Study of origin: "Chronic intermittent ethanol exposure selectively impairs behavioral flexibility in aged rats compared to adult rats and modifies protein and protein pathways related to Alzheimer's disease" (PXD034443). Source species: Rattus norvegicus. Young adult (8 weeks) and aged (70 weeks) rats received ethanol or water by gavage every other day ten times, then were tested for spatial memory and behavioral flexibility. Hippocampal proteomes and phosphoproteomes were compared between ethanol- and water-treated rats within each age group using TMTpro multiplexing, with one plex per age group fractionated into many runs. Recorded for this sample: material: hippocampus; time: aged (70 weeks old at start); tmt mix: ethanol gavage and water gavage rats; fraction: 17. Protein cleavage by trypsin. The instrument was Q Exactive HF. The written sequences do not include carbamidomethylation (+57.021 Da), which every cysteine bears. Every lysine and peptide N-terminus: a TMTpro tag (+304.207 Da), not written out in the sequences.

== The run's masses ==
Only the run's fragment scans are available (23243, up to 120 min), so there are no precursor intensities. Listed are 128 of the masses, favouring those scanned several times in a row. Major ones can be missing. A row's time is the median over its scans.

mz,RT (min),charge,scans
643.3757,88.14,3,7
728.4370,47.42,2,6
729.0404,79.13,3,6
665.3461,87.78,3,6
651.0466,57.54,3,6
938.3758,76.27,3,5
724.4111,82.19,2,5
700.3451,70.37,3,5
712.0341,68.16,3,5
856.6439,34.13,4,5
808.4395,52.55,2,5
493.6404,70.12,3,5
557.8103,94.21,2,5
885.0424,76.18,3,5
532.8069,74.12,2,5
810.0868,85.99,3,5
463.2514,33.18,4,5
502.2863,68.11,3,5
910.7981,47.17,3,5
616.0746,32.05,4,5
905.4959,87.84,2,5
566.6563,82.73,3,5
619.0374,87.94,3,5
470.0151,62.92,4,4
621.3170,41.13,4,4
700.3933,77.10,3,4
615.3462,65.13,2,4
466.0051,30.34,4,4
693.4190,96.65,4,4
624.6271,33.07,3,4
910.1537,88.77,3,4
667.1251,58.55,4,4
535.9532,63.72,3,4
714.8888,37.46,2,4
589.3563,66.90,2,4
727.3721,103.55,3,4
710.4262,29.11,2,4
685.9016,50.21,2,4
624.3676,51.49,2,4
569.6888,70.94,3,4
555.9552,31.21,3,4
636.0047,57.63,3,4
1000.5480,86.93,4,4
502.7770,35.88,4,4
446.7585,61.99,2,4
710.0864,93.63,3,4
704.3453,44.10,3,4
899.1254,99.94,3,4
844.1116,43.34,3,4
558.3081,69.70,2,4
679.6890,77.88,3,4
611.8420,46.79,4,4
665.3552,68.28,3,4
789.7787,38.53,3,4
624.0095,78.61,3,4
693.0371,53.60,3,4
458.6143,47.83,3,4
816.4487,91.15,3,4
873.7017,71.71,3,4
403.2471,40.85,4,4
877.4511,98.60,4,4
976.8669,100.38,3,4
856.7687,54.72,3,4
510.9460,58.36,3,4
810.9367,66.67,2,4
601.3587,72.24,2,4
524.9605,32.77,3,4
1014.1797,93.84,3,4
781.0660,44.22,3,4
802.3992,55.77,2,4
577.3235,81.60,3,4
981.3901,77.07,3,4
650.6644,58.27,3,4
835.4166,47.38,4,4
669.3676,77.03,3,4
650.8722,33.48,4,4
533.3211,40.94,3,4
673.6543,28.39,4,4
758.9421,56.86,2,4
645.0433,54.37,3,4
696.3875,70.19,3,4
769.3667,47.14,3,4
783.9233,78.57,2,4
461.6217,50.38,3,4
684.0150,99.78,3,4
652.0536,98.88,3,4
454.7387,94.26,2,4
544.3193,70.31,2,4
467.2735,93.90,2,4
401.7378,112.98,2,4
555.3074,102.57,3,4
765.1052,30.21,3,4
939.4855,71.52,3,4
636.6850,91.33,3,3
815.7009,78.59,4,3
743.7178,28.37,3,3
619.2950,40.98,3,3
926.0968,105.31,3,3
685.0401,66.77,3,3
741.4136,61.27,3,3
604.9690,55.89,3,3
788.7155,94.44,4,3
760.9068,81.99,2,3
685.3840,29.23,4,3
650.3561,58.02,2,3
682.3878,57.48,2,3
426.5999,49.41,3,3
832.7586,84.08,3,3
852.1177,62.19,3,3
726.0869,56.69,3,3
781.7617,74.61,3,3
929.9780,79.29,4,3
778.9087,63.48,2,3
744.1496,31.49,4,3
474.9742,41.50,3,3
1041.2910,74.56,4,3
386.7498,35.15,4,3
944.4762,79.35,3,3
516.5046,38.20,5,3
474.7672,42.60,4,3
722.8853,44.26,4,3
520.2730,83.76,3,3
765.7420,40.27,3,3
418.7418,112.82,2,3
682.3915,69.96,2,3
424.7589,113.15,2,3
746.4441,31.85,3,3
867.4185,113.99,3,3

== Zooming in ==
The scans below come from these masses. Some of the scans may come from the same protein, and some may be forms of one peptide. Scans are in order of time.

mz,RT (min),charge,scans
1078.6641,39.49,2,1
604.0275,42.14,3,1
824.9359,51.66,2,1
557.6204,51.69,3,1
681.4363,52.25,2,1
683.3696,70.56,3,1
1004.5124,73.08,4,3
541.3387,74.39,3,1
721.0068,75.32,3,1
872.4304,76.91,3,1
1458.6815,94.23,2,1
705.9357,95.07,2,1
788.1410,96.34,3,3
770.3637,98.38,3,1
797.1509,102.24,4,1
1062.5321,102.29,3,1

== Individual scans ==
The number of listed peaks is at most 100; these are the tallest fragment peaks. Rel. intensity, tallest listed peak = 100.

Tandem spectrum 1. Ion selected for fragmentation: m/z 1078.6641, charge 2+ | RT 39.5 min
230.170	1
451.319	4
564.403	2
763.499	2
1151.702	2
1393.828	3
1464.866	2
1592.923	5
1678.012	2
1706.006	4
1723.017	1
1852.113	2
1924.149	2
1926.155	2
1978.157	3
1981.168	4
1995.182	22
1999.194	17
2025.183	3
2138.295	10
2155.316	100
Candidates, best first: {"RKEEIEAQIK": "fairly confident, 90%"}
Assigned peaks: y_1 = 451.319 | y_2 = 564.403 | y_4 = 763.499 | b_4 = 1151.702 | b_6 = 1393.828 | b_7 = 1464.866 | b_8 = 1592.923 | y_9-H2O = 1678.012 | b_9 = 1706.006

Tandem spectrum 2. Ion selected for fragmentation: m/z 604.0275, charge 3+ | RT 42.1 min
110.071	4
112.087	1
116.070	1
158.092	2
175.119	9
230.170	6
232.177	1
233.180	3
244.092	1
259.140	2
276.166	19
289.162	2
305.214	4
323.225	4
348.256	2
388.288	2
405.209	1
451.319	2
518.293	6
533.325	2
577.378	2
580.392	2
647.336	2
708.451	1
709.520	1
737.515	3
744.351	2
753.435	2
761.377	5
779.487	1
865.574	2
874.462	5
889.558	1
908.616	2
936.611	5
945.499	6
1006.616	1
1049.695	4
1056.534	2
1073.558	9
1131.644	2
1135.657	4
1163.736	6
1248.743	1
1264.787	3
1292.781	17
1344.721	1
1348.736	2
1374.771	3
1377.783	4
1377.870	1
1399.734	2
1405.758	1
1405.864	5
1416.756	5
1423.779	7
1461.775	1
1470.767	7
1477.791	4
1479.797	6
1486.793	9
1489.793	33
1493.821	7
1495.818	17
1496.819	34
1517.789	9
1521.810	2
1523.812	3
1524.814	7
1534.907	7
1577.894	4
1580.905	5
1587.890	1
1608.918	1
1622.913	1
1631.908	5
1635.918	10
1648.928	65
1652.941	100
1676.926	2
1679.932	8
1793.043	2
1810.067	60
Candidates, best first: {"KQALNEIETR": "confident, 99%"}
Assigned peaks: R-NH3 immonium = 112.087 | y_1-NH3 = 158.092 | y_1 = 175.119 | y_2-NH3 = 259.140 | y_2 = 276.166 | intact tag = 305.214 | y_3 = 405.209 | y_4 = 518.293 | y_5 = 647.336 | a_1 = 709.520 | b_1 = 737.515 | y_6-NH3 = 744.351 | y_6 = 761.377 | b_2 = 865.574 | y_7 = 874.462 | a_3 = 908.616 | b_3 = 936.611 | y_8 = 945.499 | b_4 = 1049.695 | y_9-NH3 = 1056.534 | y_9 = 1073.558 | b_5 = 1163.736 | a_6 = 1264.787 | b_6 = 1292.781 | a_7 = 1377.870 | b_7 = 1405.864 | b_8 = 1534.907 | prec = 1810.067

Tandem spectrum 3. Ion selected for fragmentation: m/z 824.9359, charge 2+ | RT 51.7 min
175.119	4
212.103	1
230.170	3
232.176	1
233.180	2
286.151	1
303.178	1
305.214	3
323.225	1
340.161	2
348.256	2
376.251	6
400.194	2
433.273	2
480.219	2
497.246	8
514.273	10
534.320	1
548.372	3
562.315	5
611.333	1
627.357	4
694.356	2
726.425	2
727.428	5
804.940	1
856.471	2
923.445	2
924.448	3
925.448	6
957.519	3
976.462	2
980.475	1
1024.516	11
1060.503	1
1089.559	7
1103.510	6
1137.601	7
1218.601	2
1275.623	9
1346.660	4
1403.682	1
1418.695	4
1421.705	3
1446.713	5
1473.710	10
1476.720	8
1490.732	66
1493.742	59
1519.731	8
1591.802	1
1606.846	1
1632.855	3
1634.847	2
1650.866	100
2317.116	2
Candidates, best first: {"AGEMTEVLPNQR": "fairly confident, 90%"}
Assigned peaks: y_1 = 175.119 | y_2-NH3 = 286.151 | y_2 = 303.178 | intact tag = 305.214 | a_1 = 348.256 | b_1 = 376.251 | y_3-NH3 = 400.194 | b_2 = 433.273 | y_4-NH3 = 497.246 | y_4 = 514.273 | a_3 = 534.320 | b_3 = 562.315 | y_5 = 627.357 | y_6 = 726.425 | b_6 = 923.445

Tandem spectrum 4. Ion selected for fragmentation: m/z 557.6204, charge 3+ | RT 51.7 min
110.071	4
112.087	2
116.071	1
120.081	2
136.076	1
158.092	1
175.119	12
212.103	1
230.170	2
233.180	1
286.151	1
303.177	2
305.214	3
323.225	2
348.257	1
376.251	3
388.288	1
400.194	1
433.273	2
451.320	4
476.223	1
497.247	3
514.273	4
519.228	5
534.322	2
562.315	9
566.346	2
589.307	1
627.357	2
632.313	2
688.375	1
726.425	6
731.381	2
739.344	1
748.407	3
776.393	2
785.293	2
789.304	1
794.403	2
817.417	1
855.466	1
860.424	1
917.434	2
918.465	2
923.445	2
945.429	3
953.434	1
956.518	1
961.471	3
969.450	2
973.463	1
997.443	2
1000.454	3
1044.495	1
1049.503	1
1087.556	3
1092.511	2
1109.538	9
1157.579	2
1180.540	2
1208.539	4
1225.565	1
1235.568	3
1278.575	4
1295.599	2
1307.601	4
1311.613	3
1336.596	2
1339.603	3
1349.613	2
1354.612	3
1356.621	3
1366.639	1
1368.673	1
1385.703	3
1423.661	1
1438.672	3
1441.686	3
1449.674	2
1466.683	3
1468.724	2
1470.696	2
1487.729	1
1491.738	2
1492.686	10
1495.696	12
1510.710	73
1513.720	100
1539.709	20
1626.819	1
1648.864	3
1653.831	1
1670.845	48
Relative to scan 3, this peptide measures about 21.98 Da heavier. Shared peaks include scan 3's b_1, b_2, b_3, y_1, y_2, y_4, y_5 and y_6. Shifted by that mass: scan 3's b_6 to 945.429.
Candidates, best first: {"AGEMTEVLPNQR with a sodium ion in place of a proton (+21.982 Da); the site is not settled": "fairly confident, 90%"}
Assigned peaks: R-NH3 immonium = 112.087 | y_1-NH3 = 158.092 | y_1 = 175.119 | y_2-NH3 = 286.151 | y_2 = 303.177 | intact tag = 305.214 | a_1 = 348.257 | b_1 = 376.251 | y_3-NH3 = 400.194 | b_2 = 433.273 | y_4-NH3 = 497.247 | y_4 = 514.273 | a_3 = 534.322 | b_3 = 562.315 | y_5 = 627.357 | y_6 = 726.425 | b_5-H2O = 776.393 | b_5 = 794.403 | y_7-NH3 = 860.424 | a_6 = 917.434 | b_6 = 945.429 | y_8-NH3 = 961.471 | b_7 = 1044.495 | y_9-NH3 = 1092.511 | y_9 = 1109.538 | b_8 = 1157.579 | y_11-NH3 = 1278.575 | y_11 = 1295.599 | b_10 = 1368.673 | prec = 1670.845

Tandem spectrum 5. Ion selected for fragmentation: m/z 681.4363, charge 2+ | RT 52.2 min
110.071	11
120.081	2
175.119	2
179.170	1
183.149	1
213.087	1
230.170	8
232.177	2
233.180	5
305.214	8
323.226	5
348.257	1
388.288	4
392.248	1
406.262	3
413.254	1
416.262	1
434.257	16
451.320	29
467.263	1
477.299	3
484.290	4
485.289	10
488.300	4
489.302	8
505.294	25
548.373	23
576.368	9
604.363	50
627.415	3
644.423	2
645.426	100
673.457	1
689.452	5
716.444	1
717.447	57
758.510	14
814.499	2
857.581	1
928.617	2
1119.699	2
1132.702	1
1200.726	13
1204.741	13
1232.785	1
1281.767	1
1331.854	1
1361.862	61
Candidates, best first: {"EAVLPPK": "confident, 99%"}
Assigned peaks: intact tag = 305.214 | a_1 = 406.262 | b_1 = 434.257 | y_1 = 451.320 | a_2 = 477.299 | b_2 = 505.294 | y_2 = 548.373 | a_3 = 576.368 | b_3 = 604.363 | y_3-H2O = 627.415 | y_3 = 645.426 | a_4 = 689.452 | b_4 = 717.447 | y_4 = 758.510 | b_5 = 814.499 | y_5 = 857.581 | y_6 = 928.617 | prec = 1361.862

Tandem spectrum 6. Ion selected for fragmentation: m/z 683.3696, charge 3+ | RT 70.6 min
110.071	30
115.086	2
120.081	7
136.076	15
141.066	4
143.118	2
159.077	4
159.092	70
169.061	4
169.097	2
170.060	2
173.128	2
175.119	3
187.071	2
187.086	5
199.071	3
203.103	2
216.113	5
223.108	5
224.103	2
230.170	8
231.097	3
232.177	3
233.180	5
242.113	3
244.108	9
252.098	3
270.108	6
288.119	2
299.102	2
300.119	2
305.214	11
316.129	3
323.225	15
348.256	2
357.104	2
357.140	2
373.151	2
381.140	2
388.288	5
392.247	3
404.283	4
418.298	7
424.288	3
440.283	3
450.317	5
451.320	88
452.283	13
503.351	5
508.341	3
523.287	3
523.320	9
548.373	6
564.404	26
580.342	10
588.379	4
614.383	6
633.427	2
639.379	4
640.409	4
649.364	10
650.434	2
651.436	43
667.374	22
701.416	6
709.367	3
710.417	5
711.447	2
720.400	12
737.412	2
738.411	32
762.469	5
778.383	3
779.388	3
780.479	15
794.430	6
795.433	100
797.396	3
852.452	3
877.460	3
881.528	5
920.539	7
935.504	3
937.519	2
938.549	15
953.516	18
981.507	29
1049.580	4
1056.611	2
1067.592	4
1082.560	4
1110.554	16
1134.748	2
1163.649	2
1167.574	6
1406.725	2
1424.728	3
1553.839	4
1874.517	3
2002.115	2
Candidates, best first: {"FAGSAGWEGTESLK": "confident, 99%"}
Assigned peaks: F immonium = 120.081 | int(SA-H2O) = 141.066 | int(SA) = 159.077 | W immonium = 159.092 | int(EG-H2O) = 169.061 | int(EG) = 187.071 | int(TE-CO) = 203.103 | int(GW-CO) = 216.113 | int(TE) = 231.097 | int(GW) = 244.108 | int(EGT-H2O) = 270.108 | int(EGT) = 288.119 | intact tag = 305.214 | int(WE) = 316.129 | int(GWE) = 373.151 | a_1 = 424.288 | y_1 = 451.320 | b_1 = 452.283 | b_2 = 523.320 | y_2 = 564.404 | b_3 = 580.342 | y_3-H2O = 633.427 | a_4 = 639.379 | b_4-H2O = 649.364 | y_3 = 651.436 | b_4 = 667.374 | a_5 = 710.417 | b_5-H2O = 720.400 | b_5 = 738.411 | y_4-H2O = 762.469 | y_4 = 780.479 | b_6 = 795.433 | y_5 = 881.528 | y_6-H2O = 920.539 | y_6 = 938.549 | a_7 = 953.516 | b_7 = 981.507 | y_7-H2O = 1049.580 | y_7 = 1067.592 | a_8 = 1082.560 | b_8 = 1110.554 | b_9 = 1167.574

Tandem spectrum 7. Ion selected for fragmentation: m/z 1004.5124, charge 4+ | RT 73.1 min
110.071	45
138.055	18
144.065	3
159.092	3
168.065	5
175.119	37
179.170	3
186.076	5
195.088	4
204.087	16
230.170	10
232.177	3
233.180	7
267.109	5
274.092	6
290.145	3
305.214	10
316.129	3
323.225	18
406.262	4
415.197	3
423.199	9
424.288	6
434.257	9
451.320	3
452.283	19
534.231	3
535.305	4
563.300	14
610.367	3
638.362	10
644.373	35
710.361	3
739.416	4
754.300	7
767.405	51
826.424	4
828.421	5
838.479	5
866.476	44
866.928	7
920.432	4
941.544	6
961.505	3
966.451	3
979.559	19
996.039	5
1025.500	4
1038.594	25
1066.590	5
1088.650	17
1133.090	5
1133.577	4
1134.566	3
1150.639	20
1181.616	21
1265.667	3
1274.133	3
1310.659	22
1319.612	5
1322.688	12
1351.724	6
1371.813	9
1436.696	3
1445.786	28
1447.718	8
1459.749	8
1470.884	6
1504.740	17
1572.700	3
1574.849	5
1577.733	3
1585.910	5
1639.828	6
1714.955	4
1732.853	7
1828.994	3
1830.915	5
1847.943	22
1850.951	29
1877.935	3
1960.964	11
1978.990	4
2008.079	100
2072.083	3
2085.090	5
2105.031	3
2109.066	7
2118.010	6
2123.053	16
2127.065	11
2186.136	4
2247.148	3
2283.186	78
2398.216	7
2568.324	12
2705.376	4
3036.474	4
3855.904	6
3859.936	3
Candidates, best first: {"TYEQIKVDENENCSSLGSPSEPPQTLDLVR via the M+1 peak": "fairly confident, 90%"}
Assigned peaks: y_1 = 175.119 | intact tag = 305.214 | b_1 = 406.262 | b_4 = 826.424 | y_8 = 941.544 | y_9 = 1038.594 | y_12 = 1351.724 | b_6 = 1371.813 | b_7 = 1470.884 | b_8 = 1585.910 | b_9 = 1714.955 | b_10 = 1828.994 | b_12 = 2072.083

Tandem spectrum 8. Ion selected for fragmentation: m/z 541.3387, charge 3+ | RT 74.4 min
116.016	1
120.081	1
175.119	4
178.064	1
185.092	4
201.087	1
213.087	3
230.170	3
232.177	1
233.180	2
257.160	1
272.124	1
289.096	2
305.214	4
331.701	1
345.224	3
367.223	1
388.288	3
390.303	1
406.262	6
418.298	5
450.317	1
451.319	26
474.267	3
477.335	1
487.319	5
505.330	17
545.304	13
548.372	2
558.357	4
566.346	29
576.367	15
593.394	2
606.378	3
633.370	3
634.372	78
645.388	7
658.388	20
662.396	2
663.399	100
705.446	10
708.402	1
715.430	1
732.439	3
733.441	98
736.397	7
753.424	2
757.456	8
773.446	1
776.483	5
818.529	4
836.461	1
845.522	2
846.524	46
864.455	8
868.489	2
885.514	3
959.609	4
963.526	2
Candidates, best first: {"TVEVLLPDK": "confident, 99%"}
Assigned peaks: int(PD-CO) = 185.092 | int(PD) = 213.087 | intact tag = 305.214 | b_1 = 406.262 | y_1 = 451.319 | a_2 = 477.335 | b_2-H2O = 487.319 | b_2 = 505.330 | y_2 = 566.346 | a_3 = 606.378 | b_3 = 634.372 | y_3-H2O = 645.388 | y_3 = 663.399 | a_4 = 705.446 | b_4-H2O = 715.430 | b_4 = 733.441 | y_4 = 776.483 | a_5 = 818.529 | b_5 = 846.524 | b_6 = 959.609

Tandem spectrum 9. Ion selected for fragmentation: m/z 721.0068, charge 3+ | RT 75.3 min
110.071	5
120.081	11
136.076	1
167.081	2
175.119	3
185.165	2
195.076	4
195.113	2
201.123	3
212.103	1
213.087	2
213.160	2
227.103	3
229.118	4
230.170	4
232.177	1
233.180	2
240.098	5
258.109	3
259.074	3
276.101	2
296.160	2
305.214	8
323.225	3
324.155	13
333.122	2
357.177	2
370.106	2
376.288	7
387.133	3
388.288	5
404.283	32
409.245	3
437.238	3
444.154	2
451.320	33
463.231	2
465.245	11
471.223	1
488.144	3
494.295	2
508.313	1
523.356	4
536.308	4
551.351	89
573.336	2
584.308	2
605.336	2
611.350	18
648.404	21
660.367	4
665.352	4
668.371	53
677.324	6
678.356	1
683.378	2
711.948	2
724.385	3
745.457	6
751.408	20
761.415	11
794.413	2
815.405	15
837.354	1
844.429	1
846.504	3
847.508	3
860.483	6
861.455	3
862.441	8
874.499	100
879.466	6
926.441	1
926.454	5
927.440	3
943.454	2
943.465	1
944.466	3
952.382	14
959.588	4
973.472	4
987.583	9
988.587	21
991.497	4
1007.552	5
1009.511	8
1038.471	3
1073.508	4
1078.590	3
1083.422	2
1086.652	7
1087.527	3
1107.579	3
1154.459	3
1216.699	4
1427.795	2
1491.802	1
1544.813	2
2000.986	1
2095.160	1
Candidates, best first: {"CPDCDMAFVTSGELVR": "fairly confident, 90%"}
Assigned peaks: F immonium = 120.081 | y_1 = 175.119 | intact tag = 305.214 | b_1 = 465.245 | y_5 = 573.336 | y_6 = 660.367 | b_3 = 677.324 | y_7 = 761.415 | b_4 = 837.354 | y_8 = 860.483 | b_5 = 952.382 | y_9 = 1007.552 | y_10 = 1078.590 | b_6 = 1083.422 | b_7 = 1154.459
Probable second peptide in the scan: VFPPEIVEQM[Oxidation]GCK/3 at m/z 720.06, with y_1 = 451.320 | b_2 = 551.351 | y_2 = 611.350 | b_3 = 648.404 | y_3 = 668.371 | b_4 = 745.457 | y_4 = 815.405 | b_5 = 874.499 | y_5 = 943.465 | b_6 = 987.583 | b_7 = 1086.652

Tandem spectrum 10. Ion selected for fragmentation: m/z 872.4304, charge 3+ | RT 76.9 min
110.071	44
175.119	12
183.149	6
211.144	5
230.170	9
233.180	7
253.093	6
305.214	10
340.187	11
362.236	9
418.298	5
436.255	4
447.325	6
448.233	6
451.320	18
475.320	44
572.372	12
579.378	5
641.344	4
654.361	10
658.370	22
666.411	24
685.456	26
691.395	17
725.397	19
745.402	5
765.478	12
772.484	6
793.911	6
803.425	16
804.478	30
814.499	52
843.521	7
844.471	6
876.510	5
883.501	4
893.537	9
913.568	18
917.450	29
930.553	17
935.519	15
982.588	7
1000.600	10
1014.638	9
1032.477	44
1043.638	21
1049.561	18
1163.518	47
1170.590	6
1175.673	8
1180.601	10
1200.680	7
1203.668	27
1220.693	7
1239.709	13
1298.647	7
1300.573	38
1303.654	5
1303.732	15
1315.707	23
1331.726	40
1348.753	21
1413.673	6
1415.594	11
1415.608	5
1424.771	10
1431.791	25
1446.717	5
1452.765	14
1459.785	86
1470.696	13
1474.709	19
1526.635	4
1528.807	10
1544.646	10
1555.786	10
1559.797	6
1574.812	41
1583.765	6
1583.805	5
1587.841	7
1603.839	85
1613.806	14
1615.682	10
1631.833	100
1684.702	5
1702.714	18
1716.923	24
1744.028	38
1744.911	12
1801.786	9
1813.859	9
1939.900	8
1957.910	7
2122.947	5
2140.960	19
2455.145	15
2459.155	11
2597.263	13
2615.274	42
Candidates, best first: {"GLPLEVSAEDHMDDGSPICLR": "confident, 99%"}
Assigned peaks: H immonium = 110.071 | y_1 = 175.119 | intact tag = 305.214 | int(PLE) = 340.187 | b_1 = 362.236 | a_2 = 447.325 | y_3 = 448.233 | b_2 = 475.320 | b_3 = 572.372 | y_5-NH3 = 641.344 | y_5 = 658.370 | b_4 = 685.456 | y_6 = 745.402 | b_5 = 814.499 | b_6 = 913.568 | y_8 = 917.450 | b_7-H2O = 982.588 | b_7 = 1000.600 | y_9 = 1032.477 | y_10 = 1163.518 | b_9 = 1200.680 | y_11 = 1300.573 | b_10 = 1315.707 | y_12 = 1415.608 | a_11 = 1424.771 | b_11 = 1452.765 | y_13-H2O = 1526.635 | y_13 = 1544.646 | b_12 = 1583.805 | y_14 = 1615.682 | y_15-H2O = 1684.702 | y_15 = 1702.714 | y_16 = 1801.786 | b_14 = 1813.859 | b_16-H2O = 1939.900 | b_16 = 1957.910 | y_19-H2O = 2122.947 | y_19 = 2140.960 | prec = 2615.274

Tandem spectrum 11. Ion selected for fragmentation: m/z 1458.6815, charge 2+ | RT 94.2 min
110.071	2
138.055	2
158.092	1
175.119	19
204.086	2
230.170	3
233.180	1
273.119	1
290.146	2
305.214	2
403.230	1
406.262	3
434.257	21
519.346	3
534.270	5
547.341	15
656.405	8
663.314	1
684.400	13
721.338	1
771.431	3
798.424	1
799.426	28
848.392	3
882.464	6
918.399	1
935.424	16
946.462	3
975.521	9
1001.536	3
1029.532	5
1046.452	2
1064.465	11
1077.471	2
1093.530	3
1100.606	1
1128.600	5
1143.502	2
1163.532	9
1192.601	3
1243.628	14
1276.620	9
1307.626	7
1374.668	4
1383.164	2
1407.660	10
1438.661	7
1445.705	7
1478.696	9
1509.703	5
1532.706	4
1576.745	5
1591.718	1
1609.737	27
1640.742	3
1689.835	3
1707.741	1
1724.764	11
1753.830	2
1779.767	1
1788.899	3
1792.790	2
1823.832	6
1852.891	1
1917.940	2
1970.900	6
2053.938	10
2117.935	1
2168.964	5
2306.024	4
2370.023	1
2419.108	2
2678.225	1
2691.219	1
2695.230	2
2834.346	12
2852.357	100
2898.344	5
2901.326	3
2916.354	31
Candidates, best first: {"ELHDM[Oxidation]FVDMAMLVESQGEMIDR": "confident, 99%"}
Assigned peaks: H immonium = 110.071 | y_1-NH3 = 158.092 | y_1 = 175.119 | y_2-NH3 = 273.119 | y_2 = 290.146 | intact tag = 305.214 | y_3 = 403.230 | a_1 = 406.262 | b_1 = 434.257 | a_2 = 519.346 | y_4 = 534.270 | b_2 = 547.341 | a_3 = 656.405 | y_5 = 663.314 | b_3 = 684.400 | a_4 = 771.431 | b_4 = 799.426 | y_7 = 848.392 | b_5-CH4SO = 882.464 | y_8-NH3 = 918.399 | y_8 = 935.424 | b_5 = 946.462 | b_6-CH4SO = 1029.532 | y_9-H2O = 1046.452 | y_9 = 1064.465 | b_6 = 1093.530 | b_7-CH4SO = 1128.600 | y_10 = 1163.532 | b_7 = 1192.601 | b_8-CH4SO = 1243.628 | y_11 = 1276.620 | b_8 = 1307.626 | b_9-CH4SO = 1374.668 | y_12 = 1407.660 | b_9 = 1438.661 | b_10-CH4SO = 1445.705 | y_13 = 1478.696 | b_10 = 1509.703 | b_11-CH4SO = 1576.745 | y_14-H2O = 1591.718 | y_14 = 1609.737 | b_11 = 1640.742 | b_12-CH4SO = 1689.835 | y_15-NH3 = 1707.741 | y_15 = 1724.764 | b_12 = 1753.830 | b_13-CH4SO = 1788.899 | y_16 = 1823.832 | b_13 = 1852.891 | b_14-CH4SO = 1917.940 | y_17 = 1970.900 | y_18-CH4SO = 2053.938 | y_18 = 2117.935 | y_19-CH4SO = 2168.964 | y_20-CH4SO = 2306.024 | y_20 = 2370.023 | y_21-CH4SO = 2419.108 | prec = 2916.354

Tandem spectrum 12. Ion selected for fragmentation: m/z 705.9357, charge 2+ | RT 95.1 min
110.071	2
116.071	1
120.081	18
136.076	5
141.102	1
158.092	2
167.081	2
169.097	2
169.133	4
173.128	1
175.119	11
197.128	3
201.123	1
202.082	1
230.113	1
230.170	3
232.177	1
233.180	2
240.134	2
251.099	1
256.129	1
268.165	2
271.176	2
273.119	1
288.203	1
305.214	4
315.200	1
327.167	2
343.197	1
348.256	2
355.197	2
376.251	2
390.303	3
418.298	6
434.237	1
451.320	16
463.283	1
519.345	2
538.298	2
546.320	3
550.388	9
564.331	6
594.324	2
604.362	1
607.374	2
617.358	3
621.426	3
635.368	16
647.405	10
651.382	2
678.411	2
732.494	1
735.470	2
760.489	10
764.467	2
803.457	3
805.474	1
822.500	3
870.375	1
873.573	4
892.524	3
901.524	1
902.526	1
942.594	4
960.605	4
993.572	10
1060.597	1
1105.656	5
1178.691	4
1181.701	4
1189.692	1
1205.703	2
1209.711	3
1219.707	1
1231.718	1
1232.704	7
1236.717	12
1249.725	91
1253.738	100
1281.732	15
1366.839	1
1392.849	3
Candidates, best first: {"LTQILSYLR": "confident, 99%"}
Assigned peaks: Y immonium = 136.076 | y_1-NH3 = 158.092 | y_1 = 175.119 | y_2-NH3 = 271.176 | y_2 = 288.203 | intact tag = 305.214 | a_1 = 390.303 | b_1 = 418.298 | y_3-NH3 = 434.237 | b_2 = 519.345 | y_4 = 538.298 | b_3 = 647.405 | y_5 = 651.382 | a_4 = 732.494 | b_4 = 760.489 | y_6 = 764.467 | b_5 = 873.573 | y_7 = 892.524 | b_6-H2O = 942.594 | b_6 = 960.605 | y_8 = 993.572 | b_7-H2O = 1105.656

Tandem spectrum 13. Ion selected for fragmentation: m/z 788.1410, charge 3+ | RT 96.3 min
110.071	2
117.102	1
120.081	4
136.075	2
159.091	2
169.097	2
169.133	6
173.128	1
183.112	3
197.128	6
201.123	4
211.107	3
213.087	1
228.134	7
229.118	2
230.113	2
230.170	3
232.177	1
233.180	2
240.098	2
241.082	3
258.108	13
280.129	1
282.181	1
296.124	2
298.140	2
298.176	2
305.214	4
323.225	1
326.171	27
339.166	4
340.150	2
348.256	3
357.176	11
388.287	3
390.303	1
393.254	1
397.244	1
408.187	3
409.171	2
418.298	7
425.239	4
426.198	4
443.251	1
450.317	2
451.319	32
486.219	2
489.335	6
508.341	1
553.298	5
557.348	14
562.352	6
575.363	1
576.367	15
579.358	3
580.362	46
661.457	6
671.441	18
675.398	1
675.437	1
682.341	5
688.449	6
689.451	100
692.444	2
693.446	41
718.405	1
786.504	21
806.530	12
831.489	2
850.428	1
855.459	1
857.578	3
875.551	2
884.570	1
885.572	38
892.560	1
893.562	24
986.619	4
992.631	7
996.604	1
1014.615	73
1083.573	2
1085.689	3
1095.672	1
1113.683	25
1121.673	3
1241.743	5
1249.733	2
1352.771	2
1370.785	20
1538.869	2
Candidates, best first: {"IASLPVEVQEVSLLEK": "confident, 99%"}
Assigned peaks: int(PV-CO) = 169.133 | int(SL-CO) = 173.128 | int(SL-H2O) = 183.112 | int(PV) = 197.128 | int(SL) = 201.123 | int(VE-H2O) = 211.107 | int(VQ) = 228.134 | int(VE) = 229.118 | int(QE-CO) = 230.113 | int(QE-H2O) = 240.098 | int(QE) = 258.108 | int(SLP) = 298.176 | intact tag = 305.214 | int(PVE) = 326.171 | int(EVQ-H2O) = 339.166 | int(EVQ) = 357.176 | a_1 = 390.303 | int(SLPV) = 397.244 | b_1 = 418.298 | int(PVEV) = 425.239 | int(SLLE) = 443.251 | y_1 = 451.319 | int(EVQE) = 486.219 | b_2 = 489.335 | int(PVEVQ) = 553.298 | y_2-H2O = 562.352 | b_3 = 576.367 | y_2 = 580.362 | a_4 = 661.457 | b_4-H2O = 671.441 | y_3-H2O = 675.437 | int(PVEVQE) = 682.341 | b_4 = 689.451 | y_3 = 693.446 | b_5 = 786.504 | y_4 = 806.530 | a_6 = 857.578 | y_5-H2O = 875.551 | b_6 = 885.572 | y_5 = 893.562 | a_7 = 986.619 | y_6 = 992.631 | b_7-H2O = 996.604 | b_7 = 1014.615 | a_8 = 1085.689 | b_8-H2O = 1095.672 | b_8 = 1113.683 | y_7 = 1121.673 | b_9 = 1241.743 | y_8 = 1249.733 | b_10-H2O = 1352.771 | b_10 = 1370.785 | b_12-H2O = 1538.869

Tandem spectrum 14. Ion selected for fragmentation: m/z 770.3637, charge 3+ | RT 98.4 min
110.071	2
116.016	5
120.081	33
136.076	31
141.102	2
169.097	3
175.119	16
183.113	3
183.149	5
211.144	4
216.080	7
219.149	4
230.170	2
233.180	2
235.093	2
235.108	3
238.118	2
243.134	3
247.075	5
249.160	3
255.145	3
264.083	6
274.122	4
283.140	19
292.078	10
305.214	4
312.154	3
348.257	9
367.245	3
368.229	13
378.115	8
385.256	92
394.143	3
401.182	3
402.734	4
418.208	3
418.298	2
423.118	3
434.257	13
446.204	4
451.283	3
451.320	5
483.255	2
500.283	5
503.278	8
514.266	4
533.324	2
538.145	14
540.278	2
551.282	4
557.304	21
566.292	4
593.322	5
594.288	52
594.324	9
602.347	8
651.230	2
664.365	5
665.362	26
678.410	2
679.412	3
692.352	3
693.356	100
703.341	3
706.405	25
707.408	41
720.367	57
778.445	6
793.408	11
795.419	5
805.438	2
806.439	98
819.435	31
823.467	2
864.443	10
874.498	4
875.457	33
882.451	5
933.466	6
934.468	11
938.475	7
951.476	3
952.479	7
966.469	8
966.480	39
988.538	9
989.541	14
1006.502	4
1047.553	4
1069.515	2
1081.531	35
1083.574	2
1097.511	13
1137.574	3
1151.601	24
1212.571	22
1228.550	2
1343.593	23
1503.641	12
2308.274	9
Candidates, best first: {"ECVICMMDFVYGDPIR": "confident, 98%"}
Assigned peaks: F immonium = 120.081 | Y immonium = 136.076 | y_1 = 175.119 | int(PI-CO) = 183.149 | int(PI) = 211.144 | int(MD) = 247.075 | int(CM-CO) = 264.083 | int(IC) = 274.122 | int(CM) = 292.078 | intact tag = 305.214 | y_3-H2O = 367.245 | y_3-NH3 = 368.229 | int(MMD) = 378.115 | y_3 = 385.256 | int(MDF) = 394.143 | int(CMM) = 423.118 | b_1 = 434.257 | y_4-NH3 = 483.255 | y_4 = 500.283 | int(CMMD) = 538.145 | y_5-NH3 = 540.278 | y_5 = 557.304 | a_2 = 566.292 | b_2 = 594.288 | a_3 = 665.362 | b_3 = 693.356 | y_6-NH3 = 703.341 | y_6 = 720.367 | a_4 = 778.445 | b_4 = 806.439 | y_7 = 819.435 | a_5 = 938.475 | b_5 = 966.469 | a_6 = 1069.515 | y_9 = 1081.531 | b_6 = 1097.511 | y_10 = 1212.571 | b_7 = 1228.550 | y_12 = 1503.641

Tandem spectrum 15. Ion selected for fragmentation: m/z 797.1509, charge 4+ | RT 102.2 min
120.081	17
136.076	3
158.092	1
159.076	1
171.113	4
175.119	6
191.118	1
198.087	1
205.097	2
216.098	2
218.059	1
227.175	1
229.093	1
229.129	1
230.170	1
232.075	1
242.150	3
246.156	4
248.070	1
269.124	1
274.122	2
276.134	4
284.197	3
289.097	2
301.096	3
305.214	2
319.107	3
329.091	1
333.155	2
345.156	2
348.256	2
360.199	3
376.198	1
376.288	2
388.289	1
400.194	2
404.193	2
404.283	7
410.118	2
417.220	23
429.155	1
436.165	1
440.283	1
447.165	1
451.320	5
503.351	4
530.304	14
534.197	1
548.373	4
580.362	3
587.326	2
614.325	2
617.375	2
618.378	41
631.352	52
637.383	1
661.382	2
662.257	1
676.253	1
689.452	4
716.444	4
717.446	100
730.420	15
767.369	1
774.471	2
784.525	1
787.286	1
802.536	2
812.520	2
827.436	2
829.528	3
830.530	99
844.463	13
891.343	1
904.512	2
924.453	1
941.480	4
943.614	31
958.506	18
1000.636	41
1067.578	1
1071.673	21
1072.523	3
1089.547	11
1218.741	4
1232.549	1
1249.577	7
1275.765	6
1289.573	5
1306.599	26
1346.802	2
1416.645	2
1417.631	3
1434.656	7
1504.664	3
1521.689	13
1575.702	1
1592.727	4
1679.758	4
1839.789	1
Candidates, best first: {"VVDVILGAFGACSASQGCMNNVTLGNAR": "confident, 99%"}
Assigned peaks: F immonium = 120.081 | y_1-NH3 = 158.092 | int(SA) = 159.076 | int(LG) = 171.113 | y_1 = 175.119 | int(SQ-H2O) = 198.087 | int(FG) = 205.097 | int(SQ) = 216.098 | int(GC) = 218.059 | int(IL) = 227.175 | int(NN) = 229.093 | y_2-NH3 = 229.129 | int(AC) = 232.075 | int(LGA) = 242.150 | y_2 = 246.156 | int(CS) = 248.070 | int(GAF) = 276.134 | int(ILG) = 284.197 | int(GAC) = 289.097 | int(ACS-H2O) = 301.096 | intact tag = 305.214 | int(ACS) = 319.107 | int(GAFG) = 333.155 | y_3 = 360.199 | a_1 = 376.288 | y_4-NH3 = 400.194 | b_1 = 404.283 | y_4 = 417.220 | int(FGAC) = 436.165 | b_2 = 503.351 | y_5 = 530.304 | y_6-NH3 = 614.325 | b_3 = 618.378 | y_6 = 631.352 | a_4 = 689.452 | b_4 = 717.446 | y_7 = 730.420 | a_5 = 802.536 | b_5-H2O = 812.520 | y_8-NH3 = 827.436 | b_5 = 830.530 | y_8 = 844.463 | y_9-NH3 = 941.480 | b_6 = 943.614 | y_9 = 958.506 | b_7 = 1000.636 | b_8 = 1071.673 | y_10-NH3 = 1072.523 | y_10 = 1089.547 | b_9 = 1218.741 | y_11-NH3 = 1232.549 | y_11 = 1249.577 | b_10 = 1275.765 | y_12-NH3 = 1289.573 | y_12 = 1306.599 | b_11 = 1346.802 | y_13-H2O = 1416.645 | y_13-NH3 = 1417.631 | y_13 = 1434.656 | y_14-NH3 = 1504.664 | y_14 = 1521.689 | y_15-NH3 = 1575.702 | y_15 = 1592.727 | y_16 = 1679.758 | y_17 = 1839.789

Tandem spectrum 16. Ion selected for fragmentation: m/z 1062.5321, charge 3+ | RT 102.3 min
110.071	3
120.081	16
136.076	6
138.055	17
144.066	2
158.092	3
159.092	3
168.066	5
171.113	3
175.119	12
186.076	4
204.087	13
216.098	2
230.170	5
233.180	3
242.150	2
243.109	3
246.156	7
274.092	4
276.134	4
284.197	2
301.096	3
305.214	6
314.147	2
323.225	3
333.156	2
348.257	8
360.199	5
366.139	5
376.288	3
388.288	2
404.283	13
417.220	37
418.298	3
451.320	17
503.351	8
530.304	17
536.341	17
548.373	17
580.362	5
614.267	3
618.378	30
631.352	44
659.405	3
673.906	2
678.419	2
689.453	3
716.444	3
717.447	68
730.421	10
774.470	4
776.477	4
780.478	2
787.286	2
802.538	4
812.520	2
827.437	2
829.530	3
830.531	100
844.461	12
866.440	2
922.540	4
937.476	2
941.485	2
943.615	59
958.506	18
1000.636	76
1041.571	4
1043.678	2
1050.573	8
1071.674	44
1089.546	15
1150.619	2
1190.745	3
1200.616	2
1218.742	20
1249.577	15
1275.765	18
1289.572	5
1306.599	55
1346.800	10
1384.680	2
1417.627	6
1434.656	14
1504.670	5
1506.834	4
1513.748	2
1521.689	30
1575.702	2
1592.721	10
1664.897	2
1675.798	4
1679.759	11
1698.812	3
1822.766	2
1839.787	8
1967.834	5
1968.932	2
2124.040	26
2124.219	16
The same neutral mass as scan 15, at another charge and at about the same time. Recurring here: scan 15's y_10, y_11, y_12, y_13, y_14, y_15, y_16 and y_17.
Candidates, best first: {"VVDVILGAFGACSASQGCMNNVTLGNAR": "confident, 99%"}
Assigned peaks: F immonium = 120.081 | y_1-NH3 = 158.092 | int(LG) = 171.113 | y_1 = 175.119 | int(SQ) = 216.098 | int(LGA) = 242.150 | int(GNA) = 243.109 | y_2 = 246.156 | int(GAF) = 276.134 | int(ILG) = 284.197 | intact tag = 305.214 | int(GAFG) = 333.156 | y_3 = 360.199 | a_1 = 376.288 | b_1 = 404.283 | y_4 = 417.220 | b_2 = 503.351 | y_5 = 530.304 | b_3 = 618.378 | y_6 = 631.352 | a_4 = 689.453 | b_4 = 717.447 | y_7 = 730.421 | a_5 = 802.538 | b_5-H2O = 812.520 | y_8-NH3 = 827.437 | b_5 = 830.531 | y_8 = 844.461 | y_9-NH3 = 941.485 | b_6 = 943.615 | y_9 = 958.506 | b_7 = 1000.636 | a_8 = 1043.678 | b_8 = 1071.674 | y_10 = 1089.546 | a_9 = 1190.745 | b_9 = 1218.742 | y_11 = 1249.577 | b_10 = 1275.765 | y_12-NH3 = 1289.572 | y_12 = 1306.599 | b_11 = 1346.800 | y_13-NH3 = 1417.627 | y_13 = 1434.656 | y_14-NH3 = 1504.670 | b_12 = 1506.834 | y_14 = 1521.689 | y_15-NH3 = 1575.702 | y_15 = 1592.721 | b_14 = 1664.897 | y_16 = 1679.759 | y_17-NH3 = 1822.766 | y_17 = 1839.787 | y_19 = 1967.834

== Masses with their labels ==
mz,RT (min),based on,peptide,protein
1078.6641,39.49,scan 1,RKEEIEAQIK,Psmd9
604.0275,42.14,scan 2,KQALNEIETR,Stx1b
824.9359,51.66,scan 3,AGEMTEVLPNQR,Sec14l2
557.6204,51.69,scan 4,AGEMTEVLPNQR + a sodium ion in place of a proton (+21.982 Da) (site open),Sec14l2
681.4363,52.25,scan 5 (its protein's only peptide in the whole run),EAVLPPK,Tmem69 (rests on one peptide)
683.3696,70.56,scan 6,FAGSAGWEGTESLK,Ik
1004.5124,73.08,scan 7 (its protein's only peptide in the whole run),TYEQIKVDENENCSSLGSPSEPPQTLDLVR via the M+1 peak,Regulation of nuclear pre-mRNA domain-containing protein 1A (A6J2K6) (rests on one peptide)
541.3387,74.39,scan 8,TVEVLLPDK,Sec14l2
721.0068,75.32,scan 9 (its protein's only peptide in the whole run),CPDCDMAFVTSGELVR,Ctcf (rests on one peptide)
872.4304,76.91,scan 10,GLPLEVSAEDHMDDGSPICLR,Oplah
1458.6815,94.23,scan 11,ELHDM[Oxidation]FVDMAMLVESQGEMIDR,Stx1b
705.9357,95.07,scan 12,LTQILSYLR,Ik
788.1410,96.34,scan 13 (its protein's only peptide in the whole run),IASLPVEVQEVSLLEK,Regulation of nuclear pre-mRNA domain-containing protein 1A (A6J2K6) (rests on one peptide)
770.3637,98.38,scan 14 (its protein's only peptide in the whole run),ECVICMMDFVYGDPIR,Rnf11 (rests on one peptide)
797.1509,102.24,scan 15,VVDVILGAFGACSASQGCMNNVTLGNAR,Oplah
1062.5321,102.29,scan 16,VVDVILGAFGACSASQGCMNNVTLGNAR,Oplah

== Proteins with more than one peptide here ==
- Scans 2 and 11: 2 peptides of Syntaxin-1B (Stx1b, P61265). These scans cover residues 188-197 and 210-231 of its 288 residues.
- Scans 3, 4 and 8: 2 peptides of SEC14-like protein 2 (Sec14l2, Q99MS0). These scans cover residues 330-341 and 380-388 of its 403 residues.
- Scans 6 and 12: 2 peptides of Protein Red (Ik, Q66HG8). These scans cover residues 282-290 and 414-427 of its 557 residues.
- Scans 7 and 13: 2 peptides of Regulation of nuclear pre-mRNA domain-containing protein 1A (RGD1307374_predicted, A6J2K6). These scans cover residues 244-273 and 292-307 of its 417 residues.
- Scans 10, 15 and 16: 2 peptides of 5-oxoprolinase (Oplah, P97608). These scans cover residues 979-999 and 1086-1113 of its 1288 residues.